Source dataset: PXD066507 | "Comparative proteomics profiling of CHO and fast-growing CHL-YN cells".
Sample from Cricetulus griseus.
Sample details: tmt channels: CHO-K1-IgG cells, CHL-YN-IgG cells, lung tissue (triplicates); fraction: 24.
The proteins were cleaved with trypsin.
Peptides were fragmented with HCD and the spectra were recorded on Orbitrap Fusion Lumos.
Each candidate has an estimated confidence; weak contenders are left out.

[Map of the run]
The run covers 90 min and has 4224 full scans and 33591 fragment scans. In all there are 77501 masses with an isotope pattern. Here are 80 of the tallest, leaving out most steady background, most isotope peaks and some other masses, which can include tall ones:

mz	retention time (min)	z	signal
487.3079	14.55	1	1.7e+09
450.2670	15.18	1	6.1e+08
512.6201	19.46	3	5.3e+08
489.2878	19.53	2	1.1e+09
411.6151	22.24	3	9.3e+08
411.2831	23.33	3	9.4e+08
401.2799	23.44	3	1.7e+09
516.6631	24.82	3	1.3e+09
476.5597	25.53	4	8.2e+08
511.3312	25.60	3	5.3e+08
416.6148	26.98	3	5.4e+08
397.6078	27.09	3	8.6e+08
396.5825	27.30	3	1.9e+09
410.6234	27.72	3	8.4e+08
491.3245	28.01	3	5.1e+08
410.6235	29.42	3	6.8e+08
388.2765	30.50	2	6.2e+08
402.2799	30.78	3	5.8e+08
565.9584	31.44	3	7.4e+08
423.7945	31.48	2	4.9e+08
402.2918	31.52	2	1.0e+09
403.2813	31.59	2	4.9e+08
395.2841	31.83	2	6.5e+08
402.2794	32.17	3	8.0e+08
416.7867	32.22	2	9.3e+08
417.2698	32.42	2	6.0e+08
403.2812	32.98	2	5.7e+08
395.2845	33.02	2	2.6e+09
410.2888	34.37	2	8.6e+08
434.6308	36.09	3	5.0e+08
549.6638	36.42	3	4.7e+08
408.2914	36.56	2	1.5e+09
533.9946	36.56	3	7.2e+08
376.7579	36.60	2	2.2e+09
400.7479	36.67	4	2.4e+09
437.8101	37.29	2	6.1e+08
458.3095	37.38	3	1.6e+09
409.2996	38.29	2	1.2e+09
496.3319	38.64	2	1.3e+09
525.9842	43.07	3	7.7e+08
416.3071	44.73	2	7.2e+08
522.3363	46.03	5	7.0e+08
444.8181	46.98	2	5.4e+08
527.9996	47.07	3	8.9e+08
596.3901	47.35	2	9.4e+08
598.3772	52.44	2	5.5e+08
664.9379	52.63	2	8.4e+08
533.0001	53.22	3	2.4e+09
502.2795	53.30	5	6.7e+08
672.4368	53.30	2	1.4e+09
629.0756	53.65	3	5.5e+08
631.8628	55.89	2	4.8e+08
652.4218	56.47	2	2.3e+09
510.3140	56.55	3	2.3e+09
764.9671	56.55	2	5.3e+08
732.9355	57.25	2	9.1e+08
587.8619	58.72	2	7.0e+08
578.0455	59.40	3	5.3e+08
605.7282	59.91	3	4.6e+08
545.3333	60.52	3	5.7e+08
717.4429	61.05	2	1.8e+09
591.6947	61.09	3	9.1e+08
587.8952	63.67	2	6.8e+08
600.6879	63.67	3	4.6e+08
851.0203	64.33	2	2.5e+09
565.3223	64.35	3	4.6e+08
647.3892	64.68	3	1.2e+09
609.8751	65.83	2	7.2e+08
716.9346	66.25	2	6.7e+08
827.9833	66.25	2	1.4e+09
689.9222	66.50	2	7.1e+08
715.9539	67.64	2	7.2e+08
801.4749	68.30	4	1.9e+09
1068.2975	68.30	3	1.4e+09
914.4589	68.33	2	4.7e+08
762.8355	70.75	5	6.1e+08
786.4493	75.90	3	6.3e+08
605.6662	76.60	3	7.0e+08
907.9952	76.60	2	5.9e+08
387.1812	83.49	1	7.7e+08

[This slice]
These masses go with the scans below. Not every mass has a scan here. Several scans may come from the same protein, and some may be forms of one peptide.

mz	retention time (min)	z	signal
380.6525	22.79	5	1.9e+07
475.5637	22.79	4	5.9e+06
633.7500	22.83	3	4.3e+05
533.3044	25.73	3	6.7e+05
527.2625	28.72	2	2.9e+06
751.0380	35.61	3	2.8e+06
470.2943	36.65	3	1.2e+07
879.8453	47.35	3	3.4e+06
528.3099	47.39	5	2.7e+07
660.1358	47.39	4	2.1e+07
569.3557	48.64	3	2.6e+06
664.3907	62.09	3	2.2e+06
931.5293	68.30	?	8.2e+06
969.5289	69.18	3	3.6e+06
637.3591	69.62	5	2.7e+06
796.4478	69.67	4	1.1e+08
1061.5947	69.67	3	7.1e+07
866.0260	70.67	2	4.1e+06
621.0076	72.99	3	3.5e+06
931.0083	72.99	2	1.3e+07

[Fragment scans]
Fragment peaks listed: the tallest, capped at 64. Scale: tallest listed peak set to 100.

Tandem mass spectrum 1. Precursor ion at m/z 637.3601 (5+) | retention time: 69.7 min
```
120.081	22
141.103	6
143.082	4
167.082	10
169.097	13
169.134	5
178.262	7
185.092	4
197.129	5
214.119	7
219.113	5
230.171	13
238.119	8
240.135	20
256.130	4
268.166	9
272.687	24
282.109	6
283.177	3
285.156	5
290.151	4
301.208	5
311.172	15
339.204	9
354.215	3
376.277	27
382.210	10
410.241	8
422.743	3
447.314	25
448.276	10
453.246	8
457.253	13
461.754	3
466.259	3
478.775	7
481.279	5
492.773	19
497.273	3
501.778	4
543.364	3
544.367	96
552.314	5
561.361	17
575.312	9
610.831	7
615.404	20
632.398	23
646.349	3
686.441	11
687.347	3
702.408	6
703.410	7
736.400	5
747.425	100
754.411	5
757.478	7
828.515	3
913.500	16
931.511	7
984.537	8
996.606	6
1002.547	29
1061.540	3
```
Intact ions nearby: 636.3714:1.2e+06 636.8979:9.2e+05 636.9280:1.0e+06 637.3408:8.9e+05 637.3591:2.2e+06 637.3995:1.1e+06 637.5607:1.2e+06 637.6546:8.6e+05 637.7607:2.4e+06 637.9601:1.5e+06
Proposed peptide: (+229.16)-AFLADPSAFAAAAPVAAATTAAPAAAAAPAK(+229.16) (prob. 99%)
Fragment matches: 120.081 is imm(F); 141.103 is internal AP-CO; 143.082 is internal AA; 167.082 is internal PS-H2O; 169.097 is internal AP; 169.134 is internal PV-CO; 185.092 is internal PS; 197.129 is internal PV; 214.119 is internal AAA; 219.113 is internal AF; 230.171 is intact tag; 238.119 is internal PSA-H2O; 240.135 is internal AAP; 256.130 is internal PSA; 268.166 is internal APV; 272.687 is y3²⁺; 285.156 is internal AAAA; 290.151 is internal AFA; 301.208 is b1; 311.172 is internal AAAP; 339.204 is internal AAPV; 376.277 is y1; 382.210 is internal PAAAA; 410.241 is internal PVAAA; 447.314 is y2; 448.276 is b2; 453.246 is internal PAAAAA; 544.367 is y3; 561.361 is b3; 615.404 is y4; 632.398 is b4; 686.441 is y5; 747.425 is b5; 757.478 is y6; 828.515 is y7; 913.500 is b7-H2O; 931.511 is b7; 984.537 is b8-H2O; 996.606 is y9; 1002.547 is b8

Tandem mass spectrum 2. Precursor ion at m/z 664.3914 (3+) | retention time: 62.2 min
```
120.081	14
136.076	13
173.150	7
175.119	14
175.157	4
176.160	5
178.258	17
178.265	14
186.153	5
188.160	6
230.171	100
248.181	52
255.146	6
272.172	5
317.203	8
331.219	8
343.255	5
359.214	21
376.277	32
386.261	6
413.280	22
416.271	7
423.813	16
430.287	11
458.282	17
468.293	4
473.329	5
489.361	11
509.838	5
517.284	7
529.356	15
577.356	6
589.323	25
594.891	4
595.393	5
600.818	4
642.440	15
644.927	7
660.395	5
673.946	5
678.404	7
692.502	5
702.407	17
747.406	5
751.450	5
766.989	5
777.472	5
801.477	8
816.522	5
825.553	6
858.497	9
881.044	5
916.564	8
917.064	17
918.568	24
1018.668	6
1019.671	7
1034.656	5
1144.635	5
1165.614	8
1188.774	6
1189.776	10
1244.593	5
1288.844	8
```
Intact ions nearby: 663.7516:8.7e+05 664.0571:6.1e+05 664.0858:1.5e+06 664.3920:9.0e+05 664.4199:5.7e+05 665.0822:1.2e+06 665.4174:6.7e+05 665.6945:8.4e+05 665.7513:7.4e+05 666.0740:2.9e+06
Proposed peptide: (+229.16)-SIFTVC(+57.02)LDK(+229.16)PVPR as its M+1 isotope (prob. 99%)
Fragment matches: 120.081 is imm(F); 175.119 is y1; 230.171 is intact tag; 255.146 is y2-NH3; 272.172 is y2; 317.203 is b1; 413.280 is y5²⁺; 430.287 is b2; 468.293 is y4; 577.356 is b3; 660.395 is b4-H2O; 678.404 is b4; 777.472 is b5; 825.553 is y5; 1165.614 is b8

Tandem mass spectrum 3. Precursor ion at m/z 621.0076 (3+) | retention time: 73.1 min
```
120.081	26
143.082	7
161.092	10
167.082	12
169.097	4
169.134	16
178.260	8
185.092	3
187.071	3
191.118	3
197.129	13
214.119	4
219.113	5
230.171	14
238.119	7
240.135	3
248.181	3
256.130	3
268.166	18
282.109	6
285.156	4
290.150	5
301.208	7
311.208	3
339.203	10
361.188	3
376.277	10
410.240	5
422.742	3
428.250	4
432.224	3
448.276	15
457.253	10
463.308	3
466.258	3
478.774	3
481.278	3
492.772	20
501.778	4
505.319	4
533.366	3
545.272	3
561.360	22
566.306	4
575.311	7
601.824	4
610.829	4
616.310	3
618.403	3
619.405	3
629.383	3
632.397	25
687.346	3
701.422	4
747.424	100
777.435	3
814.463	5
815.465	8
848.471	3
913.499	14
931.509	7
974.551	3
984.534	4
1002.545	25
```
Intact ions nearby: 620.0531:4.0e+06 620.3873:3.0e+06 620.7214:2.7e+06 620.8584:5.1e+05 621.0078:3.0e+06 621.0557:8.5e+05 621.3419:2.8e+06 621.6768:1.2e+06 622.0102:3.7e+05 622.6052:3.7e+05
Compared with scan 1, this peptide measures about 1321.76 Da lighter. Recurring here: that scan's b1, b2, b3, b4, b5, b7 and b8.
Proposed peptide: (+229.16)-AFLADPSAFAAAAPVAAA (prob. 99%)
Fragment matches: 120.081 is imm(F); 143.082 is y2-H2O; 161.092 is y2; 167.082 is internal PS-H2O; 169.097 is internal AP; 169.134 is internal PV-CO; 185.092 is internal PS; 187.071 is internal AD; 191.118 is internal AF-CO; 197.129 is internal PV; 214.119 is y3-H2O; 219.113 is internal AF; 230.171 is intact tag; 238.119 is internal PSA-H2O; 240.135 is internal AAP; 256.130 is internal PSA; 268.166 is internal APV; 285.156 is internal AAAA; 290.150 is internal AFA; 301.208 is b1; 339.203 is internal AAPV; 361.188 is internal AFAA; 428.250 is y5; 448.276 is b2; 533.366 is a3; 545.272 is internal PSAFAA; 561.360 is b3; 632.397 is b4; 747.424 is b5; 913.499 is b7-H2O; 931.509 is b7; 974.551 is a8; 984.534 is b8-H2O; 1002.545 is b8

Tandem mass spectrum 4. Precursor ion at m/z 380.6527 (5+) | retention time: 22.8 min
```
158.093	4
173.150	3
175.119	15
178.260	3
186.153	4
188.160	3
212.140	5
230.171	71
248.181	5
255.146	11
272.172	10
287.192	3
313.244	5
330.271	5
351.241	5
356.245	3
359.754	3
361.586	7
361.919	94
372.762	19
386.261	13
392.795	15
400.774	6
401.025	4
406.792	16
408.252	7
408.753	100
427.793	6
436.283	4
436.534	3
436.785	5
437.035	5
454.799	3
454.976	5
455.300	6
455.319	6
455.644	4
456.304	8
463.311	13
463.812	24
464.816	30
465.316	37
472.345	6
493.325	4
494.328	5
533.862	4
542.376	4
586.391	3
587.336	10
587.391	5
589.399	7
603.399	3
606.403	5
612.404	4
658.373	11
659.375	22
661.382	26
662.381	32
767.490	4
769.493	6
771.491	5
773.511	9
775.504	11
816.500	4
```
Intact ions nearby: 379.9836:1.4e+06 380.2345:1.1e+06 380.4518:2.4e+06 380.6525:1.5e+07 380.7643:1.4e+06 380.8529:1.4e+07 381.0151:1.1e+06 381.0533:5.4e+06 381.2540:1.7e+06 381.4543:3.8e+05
Proposed peptide: (+229.16)-GK(+229.16)GDPK(+229.16)K(+229.16)PR (prob. 95%)
Fragment matches: 158.093 is y1-NH3; 175.119 is y1; 230.171 is intact tag; 255.146 is y2-NH3; 272.172 is y2; 287.192 is b1; 351.241 is b3²⁺; 361.919 is y5³⁺; 408.753 is b4²⁺; 533.862 is y5-NH3²⁺; 542.376 is y5²⁺; 612.404 is y3-NH3; 816.500 is b4

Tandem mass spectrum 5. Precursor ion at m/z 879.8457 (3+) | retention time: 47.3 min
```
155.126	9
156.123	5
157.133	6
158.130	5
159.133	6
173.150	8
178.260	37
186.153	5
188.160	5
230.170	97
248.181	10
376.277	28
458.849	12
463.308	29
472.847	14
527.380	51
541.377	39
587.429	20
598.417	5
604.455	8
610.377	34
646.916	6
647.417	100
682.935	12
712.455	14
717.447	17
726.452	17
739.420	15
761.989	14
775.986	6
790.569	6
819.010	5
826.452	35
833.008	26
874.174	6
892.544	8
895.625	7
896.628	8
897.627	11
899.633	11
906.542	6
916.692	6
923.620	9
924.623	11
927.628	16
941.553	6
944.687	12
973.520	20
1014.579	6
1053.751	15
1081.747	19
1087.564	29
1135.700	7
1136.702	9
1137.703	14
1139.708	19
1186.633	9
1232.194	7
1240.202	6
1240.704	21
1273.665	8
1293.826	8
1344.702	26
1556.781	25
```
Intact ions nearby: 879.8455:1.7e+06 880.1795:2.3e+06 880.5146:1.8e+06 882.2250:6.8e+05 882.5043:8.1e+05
Proposed peptide: (+229.16)-K(+229.16)K(+229.16)HPDASVNFSEFSK(+229.16) (prob. 99%)
Fragment matches: 230.170 is intact tag; 376.277 is y1; 463.308 is y2; 472.847 is b2²⁺; 541.377 is b3²⁺; 587.429 is b1; 610.377 is y3; 647.417 is b5²⁺; 682.935 is b6²⁺; 717.447 is b7-H2O²⁺; 726.452 is b7²⁺; 739.420 is y4; 775.986 is b8²⁺; 826.452 is y5; 833.008 is b9²⁺; 874.174 is precursor-NH3³⁺; 906.542 is b10²⁺; 916.692 is a2; 941.553 is b11-NH3²⁺; 944.687 is b2; 973.520 is y6; 1014.579 is b12²⁺; 1053.751 is a3; 1081.747 is b3; 1087.564 is y7; 1186.633 is y8; 1273.665 is y9; 1293.826 is b5; 1344.702 is y10; 1556.781 is y12

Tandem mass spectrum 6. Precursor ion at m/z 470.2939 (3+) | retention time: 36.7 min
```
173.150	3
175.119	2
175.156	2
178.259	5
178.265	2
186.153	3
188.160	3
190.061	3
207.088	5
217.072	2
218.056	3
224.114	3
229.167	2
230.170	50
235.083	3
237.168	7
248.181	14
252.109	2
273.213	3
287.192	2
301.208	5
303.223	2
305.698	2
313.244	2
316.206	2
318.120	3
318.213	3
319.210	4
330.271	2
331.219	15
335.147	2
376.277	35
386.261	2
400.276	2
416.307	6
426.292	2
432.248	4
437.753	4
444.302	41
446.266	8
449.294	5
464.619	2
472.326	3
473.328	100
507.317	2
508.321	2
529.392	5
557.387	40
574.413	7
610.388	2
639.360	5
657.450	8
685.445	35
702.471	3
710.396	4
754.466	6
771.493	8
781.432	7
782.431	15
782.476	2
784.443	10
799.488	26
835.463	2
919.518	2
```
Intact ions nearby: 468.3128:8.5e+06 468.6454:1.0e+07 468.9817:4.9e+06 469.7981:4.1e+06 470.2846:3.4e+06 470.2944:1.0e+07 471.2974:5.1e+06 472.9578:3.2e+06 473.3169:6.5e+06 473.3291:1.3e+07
Proposed peptide: (+229.16)-TLLQNHPK(+229.16) (prob. 99%)
Fragment matches: 224.114 is internal NH-CO; 230.170 is intact tag; 237.168 is y2²⁺; 252.109 is internal NH; 303.223 is a1; 305.698 is y3²⁺; 331.219 is b1; 376.277 is y1; 416.307 is a2; 426.292 is b2-H2O; 444.302 is b2; 464.619 is precursor-NH3³⁺; 473.328 is y2; 529.392 is a3; 557.387 is b3; 610.388 is y3; 657.450 is a4; 685.445 is b4; 771.493 is a5; 799.488 is b5; 835.463 is y5-NH3; 919.518 is b6-NH3

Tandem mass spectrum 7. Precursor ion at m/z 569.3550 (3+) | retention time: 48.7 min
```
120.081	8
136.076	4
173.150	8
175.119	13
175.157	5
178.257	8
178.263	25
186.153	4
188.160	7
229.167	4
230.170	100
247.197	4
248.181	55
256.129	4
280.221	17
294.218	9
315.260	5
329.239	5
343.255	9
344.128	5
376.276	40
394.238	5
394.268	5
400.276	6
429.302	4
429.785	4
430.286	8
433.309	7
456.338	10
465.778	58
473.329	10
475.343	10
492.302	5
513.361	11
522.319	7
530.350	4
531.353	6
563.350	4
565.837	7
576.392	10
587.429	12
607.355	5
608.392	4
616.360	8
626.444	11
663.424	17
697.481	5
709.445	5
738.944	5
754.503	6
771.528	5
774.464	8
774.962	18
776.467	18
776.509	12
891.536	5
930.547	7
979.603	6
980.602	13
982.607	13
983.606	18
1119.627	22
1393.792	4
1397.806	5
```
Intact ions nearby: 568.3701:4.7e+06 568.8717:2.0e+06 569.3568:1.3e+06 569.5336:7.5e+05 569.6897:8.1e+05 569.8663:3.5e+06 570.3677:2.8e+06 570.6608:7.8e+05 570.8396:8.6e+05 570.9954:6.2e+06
Proposed peptide: (+229.16)-K(+229.16)PMDLSTVK(+229.16) (prob. 99%)
Fragment matches: 230.170 is intact tag; 294.218 is b1²⁺; 344.128 is internal PMD; 376.276 is y1; 465.778 is b4²⁺; 475.343 is y2; 522.319 is b5²⁺; 563.350 is precursor-H2O³⁺; 565.837 is b6²⁺; 576.392 is y3; 587.429 is b1; 607.355 is b7-H2O²⁺; 616.360 is b7²⁺; 663.424 is y4; 776.509 is y5; 891.536 is y6; 930.547 is b4; 1119.627 is y8

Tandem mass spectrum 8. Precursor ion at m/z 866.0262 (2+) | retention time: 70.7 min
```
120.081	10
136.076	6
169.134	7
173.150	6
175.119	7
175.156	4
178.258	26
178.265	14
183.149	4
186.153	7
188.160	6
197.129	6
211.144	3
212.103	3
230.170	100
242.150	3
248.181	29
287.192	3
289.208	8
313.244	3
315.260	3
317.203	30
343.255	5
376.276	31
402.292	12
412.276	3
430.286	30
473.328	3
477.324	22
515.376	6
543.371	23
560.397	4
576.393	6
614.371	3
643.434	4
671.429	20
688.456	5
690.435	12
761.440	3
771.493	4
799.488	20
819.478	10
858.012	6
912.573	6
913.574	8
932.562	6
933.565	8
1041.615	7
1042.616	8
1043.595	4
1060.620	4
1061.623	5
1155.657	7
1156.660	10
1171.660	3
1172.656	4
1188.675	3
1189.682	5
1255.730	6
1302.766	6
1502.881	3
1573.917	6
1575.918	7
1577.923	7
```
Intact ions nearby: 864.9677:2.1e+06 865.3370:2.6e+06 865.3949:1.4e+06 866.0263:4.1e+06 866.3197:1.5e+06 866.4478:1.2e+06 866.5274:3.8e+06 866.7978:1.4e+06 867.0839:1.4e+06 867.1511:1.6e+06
Proposed peptide: (+229.16)-SLLQQLENVTK(+229.16) (prob. 99%)
Fragment matches: 230.170 is intact tag; 242.150 is internal LQ; 289.208 is a1; 317.203 is b1; 376.276 is y1; 402.292 is a2; 412.276 is b2-H2O; 430.286 is b2; 477.324 is y2; 515.376 is a3; 543.371 is b3; 576.393 is y3; 643.434 is a4; 671.429 is b4; 690.435 is y4; 771.493 is a5; 799.488 is b5; 819.478 is y5; 912.573 is b6; 932.562 is y6; 1041.615 is b7; 1042.616 is y7-H2O; 1043.595 is y7-NH3; 1060.620 is y7; 1155.657 is b8; 1171.660 is y8-NH3; 1172.656 is y8-NH3 iso1; 1188.675 is y8

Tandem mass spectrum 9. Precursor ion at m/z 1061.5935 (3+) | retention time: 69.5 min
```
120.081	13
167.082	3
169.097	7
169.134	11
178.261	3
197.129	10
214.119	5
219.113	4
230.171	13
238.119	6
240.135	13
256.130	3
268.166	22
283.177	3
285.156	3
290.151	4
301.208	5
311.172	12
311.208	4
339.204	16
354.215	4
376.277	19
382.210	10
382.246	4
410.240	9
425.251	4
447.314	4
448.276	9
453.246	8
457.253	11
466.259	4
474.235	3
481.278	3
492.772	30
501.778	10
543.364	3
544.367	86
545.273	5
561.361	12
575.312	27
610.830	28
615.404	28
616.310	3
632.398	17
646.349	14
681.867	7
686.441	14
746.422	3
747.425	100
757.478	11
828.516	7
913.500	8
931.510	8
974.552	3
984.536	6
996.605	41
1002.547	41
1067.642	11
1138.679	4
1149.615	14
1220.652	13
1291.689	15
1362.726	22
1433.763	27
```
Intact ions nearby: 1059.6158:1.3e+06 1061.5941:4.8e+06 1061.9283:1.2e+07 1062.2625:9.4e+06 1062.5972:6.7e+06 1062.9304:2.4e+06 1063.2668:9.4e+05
The same neutral mass as scan 1, in a different charge state and at about the same time. The peaks in common include that scan's y1, y2, y3, y4, y5, y6, y7 and y9.
Proposed peptide: (+229.16)-AFLADPSAFAAAAPVAAATTAAPAAAAAPAK(+229.16) (prob. 99%)
Fragment matches: 120.081 is imm(F); 169.097 is internal AP; 169.134 is internal PV-CO; 197.129 is internal PV; 214.119 is internal AAA; 219.113 is internal AF; 230.171 is intact tag; 238.119 is internal PSA-H2O; 240.135 is internal AAP; 256.130 is internal PSA; 268.166 is internal APV; 285.156 is internal AAAA; 290.151 is internal AFA; 301.208 is b1; 311.172 is internal AAAP; 339.204 is internal AAPV; 376.277 is y1; 382.210 is internal PAAAA; 410.240 is internal PVAAA; 447.314 is y2; 448.276 is b2; 453.246 is internal PAAAAA; 474.235 is internal PSAFA; 544.367 is y3; 545.273 is internal PSAFAA; 561.361 is b3; 615.404 is y4; 632.398 is b4; 686.441 is y5; 747.425 is b5; 757.478 is y6; 828.516 is y7; 913.500 is b7-H2O; 931.510 is b7; 974.552 is a8; 984.536 is b8-H2O; 996.605 is y9; 1002.547 is b8; 1067.642 is y10; 1138.679 is y11; 1149.615 is b9; 1220.652 is b10; 1291.689 is b11; 1362.726 is b12; 1433.763 is b13

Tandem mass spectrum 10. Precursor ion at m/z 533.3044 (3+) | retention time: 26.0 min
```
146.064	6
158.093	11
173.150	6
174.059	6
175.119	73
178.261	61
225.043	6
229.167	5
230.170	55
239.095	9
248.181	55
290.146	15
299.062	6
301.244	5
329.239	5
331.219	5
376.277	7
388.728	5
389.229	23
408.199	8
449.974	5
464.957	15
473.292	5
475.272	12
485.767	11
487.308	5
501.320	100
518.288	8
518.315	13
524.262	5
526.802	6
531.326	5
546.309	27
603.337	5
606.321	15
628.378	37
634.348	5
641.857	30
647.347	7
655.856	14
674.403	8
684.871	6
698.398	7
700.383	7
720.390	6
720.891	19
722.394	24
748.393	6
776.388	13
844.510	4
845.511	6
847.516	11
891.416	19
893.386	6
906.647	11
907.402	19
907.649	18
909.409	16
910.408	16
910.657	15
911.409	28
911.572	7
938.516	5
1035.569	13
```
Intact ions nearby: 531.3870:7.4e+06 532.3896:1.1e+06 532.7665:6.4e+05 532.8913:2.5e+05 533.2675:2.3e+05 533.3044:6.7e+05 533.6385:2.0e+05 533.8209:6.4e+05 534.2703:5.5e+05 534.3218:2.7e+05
Proposed peptide: (+229.16)-TSGAPGNRPGSVIR (prob. 99%)
Fragment matches: 158.093 is y1-NH3; 175.119 is y1; 230.170 is intact tag; 331.219 is b1; 475.272 is b3; 485.767 is b8²⁺; 518.288 is y10-NH3²⁺; 518.315 is a4; 526.802 is y10²⁺; 531.326 is y5; 546.309 is b4; 606.321 is b11²⁺; 628.378 is y6; 634.348 is y13²⁺; 647.347 is b12-NH3²⁺; 655.856 is b12²⁺; 700.383 is b6; 938.516 is y9-NH3; 1035.569 is y10-NH3

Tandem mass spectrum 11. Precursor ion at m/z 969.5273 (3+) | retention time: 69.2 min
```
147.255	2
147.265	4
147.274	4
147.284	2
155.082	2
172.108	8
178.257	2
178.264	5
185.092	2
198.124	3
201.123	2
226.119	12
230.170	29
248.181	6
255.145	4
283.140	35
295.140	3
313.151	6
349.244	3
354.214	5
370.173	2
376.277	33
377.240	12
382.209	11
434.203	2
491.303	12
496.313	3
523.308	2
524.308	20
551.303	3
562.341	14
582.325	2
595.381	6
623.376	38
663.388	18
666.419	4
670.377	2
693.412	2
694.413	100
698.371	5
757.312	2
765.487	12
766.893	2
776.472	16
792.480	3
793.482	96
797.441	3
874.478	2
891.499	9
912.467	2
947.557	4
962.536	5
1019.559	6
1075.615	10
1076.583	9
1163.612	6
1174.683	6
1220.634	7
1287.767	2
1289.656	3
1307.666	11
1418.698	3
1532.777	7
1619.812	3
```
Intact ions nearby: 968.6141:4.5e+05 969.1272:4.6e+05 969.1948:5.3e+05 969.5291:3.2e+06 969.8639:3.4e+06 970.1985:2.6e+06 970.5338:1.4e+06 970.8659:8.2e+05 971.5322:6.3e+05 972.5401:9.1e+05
Proposed peptide: (+229.16)-FFVAVPGQVISPQSGSGGADLTADK(+229.16) (prob. 99%)
Fragment matches: 155.082 is internal PG; 185.092 is internal SP; 198.124 is internal PQ-CO; 201.123 is internal IS; 226.119 is internal PQ; 230.170 is intact tag; 283.140 is internal PGQ; 295.140 is internal SPQ-H2O; 313.151 is internal SPQ; 349.244 is a1; 370.173 is internal PQSG; 376.277 is y1; 377.240 is b1; 382.209 is internal VPGQ; 491.303 is y2; 496.313 is a2; 524.308 is b2; 562.341 is y3; 582.325 is internal PGQVIS; 595.381 is a3; 623.376 is b3; 663.388 is y4; 666.419 is a4; 694.413 is b4; 765.487 is a5; 766.893 is y14²⁺; 776.472 is y5; 793.482 is b5; 874.478 is y6-NH3; 891.499 is y6; 947.557 is b7; 962.536 is y7; 1019.559 is y8; 1075.615 is b8; 1076.583 is y9; 1163.612 is y10; 1174.683 is b9; 1220.634 is y11; 1287.767 is b10; 1289.656 is y12-H2O; 1307.666 is y12; 1418.698 is y13-NH3; 1532.777 is y14; 1619.812 is y15

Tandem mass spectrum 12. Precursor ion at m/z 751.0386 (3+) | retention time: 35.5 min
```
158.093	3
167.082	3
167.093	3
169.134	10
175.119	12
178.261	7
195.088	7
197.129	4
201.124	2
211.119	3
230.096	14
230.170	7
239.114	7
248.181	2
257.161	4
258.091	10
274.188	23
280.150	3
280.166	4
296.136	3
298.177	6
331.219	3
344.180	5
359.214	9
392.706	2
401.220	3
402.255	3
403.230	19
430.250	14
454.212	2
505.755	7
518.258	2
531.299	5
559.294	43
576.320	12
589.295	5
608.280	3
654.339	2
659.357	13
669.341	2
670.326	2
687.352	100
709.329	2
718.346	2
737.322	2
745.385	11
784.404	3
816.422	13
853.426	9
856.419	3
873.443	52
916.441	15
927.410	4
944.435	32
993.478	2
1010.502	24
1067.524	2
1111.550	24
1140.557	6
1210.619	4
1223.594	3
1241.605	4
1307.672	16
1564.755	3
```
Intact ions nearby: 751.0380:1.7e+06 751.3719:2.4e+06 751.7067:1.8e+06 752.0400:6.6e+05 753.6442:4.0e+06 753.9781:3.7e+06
Proposed peptide: (+229.16)-EAEQPC(+57.02)PVTHGAGVADEVR (prob. 99%)
Fragment matches: 158.093 is y1-NH3; 167.093 is internal HG-CO; 169.134 is internal PV-CO; 175.119 is y1; 195.088 is internal HG; 197.129 is internal PV; 201.124 is internal VT; 211.119 is internal TH-CO; 230.096 is internal PC(+57.02)-CO; 230.170 is intact tag; 239.114 is internal TH; 257.161 is y2-NH3; 258.091 is internal PC(+57.02); 274.188 is y2; 280.166 is internal PVT-H2O; 296.136 is internal THG; 298.177 is internal PVT; 331.219 is a1; 359.214 is b1; 402.255 is a2; 403.230 is y3; 430.250 is b2; 454.212 is internal PC(+57.02)PV; 505.755 is y10²⁺; 518.258 is y4; 531.299 is a3; 559.294 is b3; 589.295 is y5; 654.339 is y13²⁺; 659.357 is a4; 669.341 is b4-H2O; 670.326 is b4-NH3; 687.352 is b4; 718.346 is b11²⁺; 745.385 is y7; 784.404 is b5; 816.422 is y8; 856.419 is y9-NH3; 873.443 is y9; 916.441 is a6; 927.410 is b6-NH3; 944.435 is b6; 993.478 is y10-NH3; 1010.502 is y10; 1111.550 is y11; 1140.557 is b8; 1210.619 is y12; 1223.594 is b9-H2O; 1241.605 is b9; 1307.672 is y13; 1564.755 is y15

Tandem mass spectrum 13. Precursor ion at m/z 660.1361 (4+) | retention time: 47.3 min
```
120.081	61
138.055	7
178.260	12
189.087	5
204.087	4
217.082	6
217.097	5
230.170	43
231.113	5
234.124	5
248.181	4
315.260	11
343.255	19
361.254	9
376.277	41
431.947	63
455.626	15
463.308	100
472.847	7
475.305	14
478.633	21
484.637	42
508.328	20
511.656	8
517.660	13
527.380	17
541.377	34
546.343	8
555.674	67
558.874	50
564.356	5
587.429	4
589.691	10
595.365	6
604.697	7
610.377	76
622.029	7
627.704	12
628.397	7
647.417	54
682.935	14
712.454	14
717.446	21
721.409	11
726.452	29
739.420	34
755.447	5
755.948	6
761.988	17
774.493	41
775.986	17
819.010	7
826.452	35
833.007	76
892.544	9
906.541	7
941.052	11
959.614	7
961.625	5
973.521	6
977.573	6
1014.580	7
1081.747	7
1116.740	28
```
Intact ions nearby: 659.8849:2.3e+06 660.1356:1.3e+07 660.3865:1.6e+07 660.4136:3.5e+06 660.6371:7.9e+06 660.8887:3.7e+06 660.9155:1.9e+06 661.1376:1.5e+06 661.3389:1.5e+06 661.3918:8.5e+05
The same neutral mass as scan 5, at another charge and at about the same time. The peaks in common include scan 5's b10²⁺, b12²⁺, y1, y2, y3, y4, y5 and y6.
Proposed peptide: (+229.16)-K(+229.16)K(+229.16)HPDASVNFSEFSK(+229.16) (prob. 99%)
Fragment matches: 120.081 is imm(F); 189.087 is internal SE-CO; 217.082 is internal SE; 230.170 is intact tag; 361.254 is b3³⁺; 376.277 is y1; 431.947 is b5³⁺; 455.626 is b6³⁺; 463.308 is y2; 472.847 is b2²⁺; 484.637 is b7³⁺; 517.660 is b8³⁺; 541.377 is b3²⁺; 555.674 is b9³⁺; 587.429 is b1; 604.697 is b10³⁺; 610.377 is y3; 647.417 is b5²⁺; 682.935 is b6²⁺; 717.446 is b7-H2O²⁺; 721.409 is y4-H2O; 726.452 is b7²⁺; 739.420 is y4; 775.986 is b8²⁺; 826.452 is y5; 833.007 is b9²⁺; 906.541 is b10²⁺; 941.052 is b11-H2O²⁺; 973.521 is y6; 1014.580 is b12²⁺; 1081.747 is b3

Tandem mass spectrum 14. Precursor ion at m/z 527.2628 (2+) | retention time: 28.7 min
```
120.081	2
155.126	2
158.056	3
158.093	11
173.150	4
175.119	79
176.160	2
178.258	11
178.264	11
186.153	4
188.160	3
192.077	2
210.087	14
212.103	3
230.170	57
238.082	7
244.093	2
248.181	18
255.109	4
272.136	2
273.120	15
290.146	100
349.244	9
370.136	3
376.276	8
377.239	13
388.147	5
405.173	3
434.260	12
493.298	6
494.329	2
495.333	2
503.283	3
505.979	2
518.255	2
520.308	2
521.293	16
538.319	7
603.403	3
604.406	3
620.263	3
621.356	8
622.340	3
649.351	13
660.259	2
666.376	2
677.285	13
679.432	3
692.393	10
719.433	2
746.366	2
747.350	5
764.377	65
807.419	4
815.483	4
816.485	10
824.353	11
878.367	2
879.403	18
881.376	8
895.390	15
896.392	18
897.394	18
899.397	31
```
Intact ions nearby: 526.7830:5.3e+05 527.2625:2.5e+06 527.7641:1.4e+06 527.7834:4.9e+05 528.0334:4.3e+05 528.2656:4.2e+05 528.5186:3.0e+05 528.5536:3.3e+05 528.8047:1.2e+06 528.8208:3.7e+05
Proposed peptide: (+229.16)-FGSQDDR (prob. 99%)
Fragment matches: 120.081 is imm(F); 158.093 is y1-NH3; 175.119 is y1; 230.170 is intact tag; 244.093 is internal QD; 272.136 is y2-H2O; 273.120 is y2-NH3; 290.146 is y2; 349.244 is a1; 377.239 is b1; 388.147 is y3-NH3; 405.173 is y3; 434.260 is b2; 493.298 is a3; 503.283 is b3-H2O; 518.255 is precursor-H2O²⁺; 521.293 is b3; 620.263 is y5; 621.356 is a4; 649.351 is b4; 660.259 is y6-NH3; 677.285 is y6; 746.366 is b5-H2O; 747.350 is b5-NH3; 764.377 is b5; 879.403 is b6

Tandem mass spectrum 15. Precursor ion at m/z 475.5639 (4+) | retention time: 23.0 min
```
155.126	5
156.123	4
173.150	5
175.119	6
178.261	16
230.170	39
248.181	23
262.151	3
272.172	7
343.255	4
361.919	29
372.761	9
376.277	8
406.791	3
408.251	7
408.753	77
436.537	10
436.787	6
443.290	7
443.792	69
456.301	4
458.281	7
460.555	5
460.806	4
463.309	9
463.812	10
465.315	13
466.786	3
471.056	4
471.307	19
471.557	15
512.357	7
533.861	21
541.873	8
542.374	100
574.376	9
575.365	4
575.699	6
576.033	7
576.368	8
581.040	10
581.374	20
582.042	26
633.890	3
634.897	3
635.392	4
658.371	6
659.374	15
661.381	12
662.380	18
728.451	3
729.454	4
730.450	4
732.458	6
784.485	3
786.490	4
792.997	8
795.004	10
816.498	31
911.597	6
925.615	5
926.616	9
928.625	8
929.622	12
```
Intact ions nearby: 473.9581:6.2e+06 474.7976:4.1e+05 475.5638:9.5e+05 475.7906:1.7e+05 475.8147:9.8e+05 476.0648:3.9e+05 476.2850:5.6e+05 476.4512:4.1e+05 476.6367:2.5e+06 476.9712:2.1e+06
The same neutral mass as scan 4, at another charge and at about the same time. The peaks in common include scan 4's b4, b4²⁺, y1, y2, y5²⁺ and y5³⁺.
Proposed peptide: (+229.16)-GK(+229.16)GDPK(+229.16)K(+229.16)PR (prob. 80%); or other (prob. 20%)
Fragment matches: 175.119 is y1; 230.170 is intact tag; 272.172 is y2; 361.919 is y5³⁺; 408.753 is b4²⁺; 471.056 is precursor-H2O⁴⁺; 471.307 is precursor-NH3⁴⁺; 471.557 is precursor-NH3⁴⁺ iso1; 533.861 is y5-NH3²⁺; 542.374 is y5²⁺; 816.498 is b4

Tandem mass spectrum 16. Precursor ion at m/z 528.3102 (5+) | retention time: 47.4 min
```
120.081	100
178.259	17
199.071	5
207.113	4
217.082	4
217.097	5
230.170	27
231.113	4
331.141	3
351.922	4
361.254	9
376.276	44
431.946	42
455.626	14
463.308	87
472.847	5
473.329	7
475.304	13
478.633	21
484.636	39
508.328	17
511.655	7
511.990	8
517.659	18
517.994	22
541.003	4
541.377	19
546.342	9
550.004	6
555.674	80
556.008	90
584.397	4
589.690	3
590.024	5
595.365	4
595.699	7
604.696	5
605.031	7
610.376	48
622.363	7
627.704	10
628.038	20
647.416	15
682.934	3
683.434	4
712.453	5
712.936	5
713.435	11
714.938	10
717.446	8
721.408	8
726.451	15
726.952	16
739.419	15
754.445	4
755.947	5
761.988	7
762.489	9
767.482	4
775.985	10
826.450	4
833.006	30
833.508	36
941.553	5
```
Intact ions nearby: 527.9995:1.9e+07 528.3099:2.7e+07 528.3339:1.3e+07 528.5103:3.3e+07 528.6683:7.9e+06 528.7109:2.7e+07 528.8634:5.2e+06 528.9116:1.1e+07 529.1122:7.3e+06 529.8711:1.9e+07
Same neutral mass as scan 5, at another charge and at about the same time. Recurring here: that scan's b7²⁺, b8²⁺, b9²⁺, y1, y2, y3, y4 and y5.
Proposed peptide: (+229.16)-K(+229.16)K(+229.16)HPDASVNFSEFSK(+229.16) (prob. 99%)
Fragment matches: 120.081 is imm(F); 199.071 is internal SE-H2O; 217.082 is internal SE; 230.170 is intact tag; 361.254 is b3³⁺; 376.276 is y1; 431.946 is b5³⁺; 455.626 is b6³⁺; 463.308 is y2; 472.847 is b2²⁺; 484.636 is b7³⁺; 517.659 is b8³⁺; 517.994 is b8³⁺ iso1; 541.377 is b3²⁺; 555.674 is b9³⁺; 556.008 is b9³⁺ iso1; 604.696 is b10³⁺; 605.031 is b10³⁺ iso1; 610.376 is y3; 647.416 is b5²⁺; 682.934 is b6²⁺; 683.434 is b6²⁺ iso1; 717.446 is b7-H2O²⁺; 721.408 is y4-H2O; 726.451 is b7²⁺; 726.952 is b7²⁺ iso1; 739.419 is y4; 775.985 is b8²⁺; 826.450 is y5; 833.006 is b9²⁺; 833.508 is b9²⁺ iso1

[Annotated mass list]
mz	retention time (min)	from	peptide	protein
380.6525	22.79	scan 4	(+229.16)-GK(+229.16)GDPK(+229.16)K(+229.16)PR	Hmgb1
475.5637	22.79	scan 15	(+229.16)-GK(+229.16)GDPK(+229.16)K(+229.16)PR (uncertain)	Hmgb1, if the peptide is right
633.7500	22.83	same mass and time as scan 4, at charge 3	(+229.16)-GK(+229.16)GDPK(+229.16)K(+229.16)PR	Hmgb1
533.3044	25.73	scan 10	(+229.16)-TSGAPGNRPGSVIR	Protein transport protein Sec61 subunit gamma (A0A061I3M5)
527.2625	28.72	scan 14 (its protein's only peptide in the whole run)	(+229.16)-FGSQDDR	Pnisr (rests on one peptide)
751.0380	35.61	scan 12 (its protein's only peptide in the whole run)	(+229.16)-EAEQPC(+57.02)PVTHGAGVADEVR	Ogfr (rests on one peptide)
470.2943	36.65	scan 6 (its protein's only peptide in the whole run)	(+229.16)-TLLQNHPK(+229.16)	Crat (rests on one peptide)
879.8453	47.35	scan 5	(+229.16)-K(+229.16)K(+229.16)HPDASVNFSEFSK(+229.16)	Hmgb1
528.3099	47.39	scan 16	(+229.16)-K(+229.16)K(+229.16)HPDASVNFSEFSK(+229.16)	Hmgb1
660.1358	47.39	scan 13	(+229.16)-K(+229.16)K(+229.16)HPDASVNFSEFSK(+229.16)	Hmgb1
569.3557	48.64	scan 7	(+229.16)-K(+229.16)PMDLSTVK(+229.16)	Trim33
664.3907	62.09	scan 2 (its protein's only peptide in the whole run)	(+229.16)-SIFTVC(+57.02)LDK(+229.16)PVPR as its M+1 isotope	Crat (rests on one peptide)
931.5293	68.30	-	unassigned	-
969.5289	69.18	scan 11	(+229.16)-FFVAVPGQVISPQSGSGGADLTADK(+229.16)	Protein transport protein Sec61 subunit gamma (A0A061I3M5)
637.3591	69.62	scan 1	(+229.16)-AFLADPSAFAAAAPVAAATTAAPAAAAAPAK(+229.16)	Translational activator GCN1-like protein (A0A061I4X0)
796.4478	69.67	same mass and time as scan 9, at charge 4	(+229.16)-AFLADPSAFAAAAPVAAATTAAPAAAAAPAK(+229.16)	Translational activator GCN1-like protein (A0A061I4X0)
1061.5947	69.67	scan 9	(+229.16)-AFLADPSAFAAAAPVAAATTAAPAAAAAPAK(+229.16)	Translational activator GCN1-like protein (A0A061I4X0)
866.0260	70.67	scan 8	(+229.16)-SLLQQLENVTK(+229.16)	Trim33
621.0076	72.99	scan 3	(+229.16)-AFLADPSAFAAAAPVAAA	Translational activator GCN1-like protein (A0A061I4X0)
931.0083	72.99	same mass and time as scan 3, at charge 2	(+229.16)-AFLADPSAFAAAAPVAAA	Translational activator GCN1-like protein (A0A061I4X0)

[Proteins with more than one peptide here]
- Scans 1, 3 and 9: 2 peptides of Translational activator GCN1-like protein (H671_4g13390, A0A061I4X0). These scans cover residues 102-132 of its 2654 residues.
- Scans 2 and 6: 2 peptides of Carnitine O-acetyltransferase (Crat, G3IL47). These scans cover residues 282-294 and 616-623 of its 626 residues.
- Scans 4, 5, 13 and 16: 2 peptides of High mobility group protein B1 (Hmgb1, A0A9J7FX08). These scans cover residues 2-10 and 29-43 of its 215 residues. Scan 15 may belong here too.
- Scans 7 and 8: 2 peptides of E3 ubiquitin-protein ligase TRIM33 (Trim33, A0A8C2M4I1). These scans cover residues 380-390 and 999-1007 of its 1127 residues.
- Scans 10 and 11: 2 peptides of Protein transport protein Sec61 subunit gamma (H671_7g18192, A0A061I3M5). These scans cover residues 1118-1131 and 1168-1192 of its 1264 residues.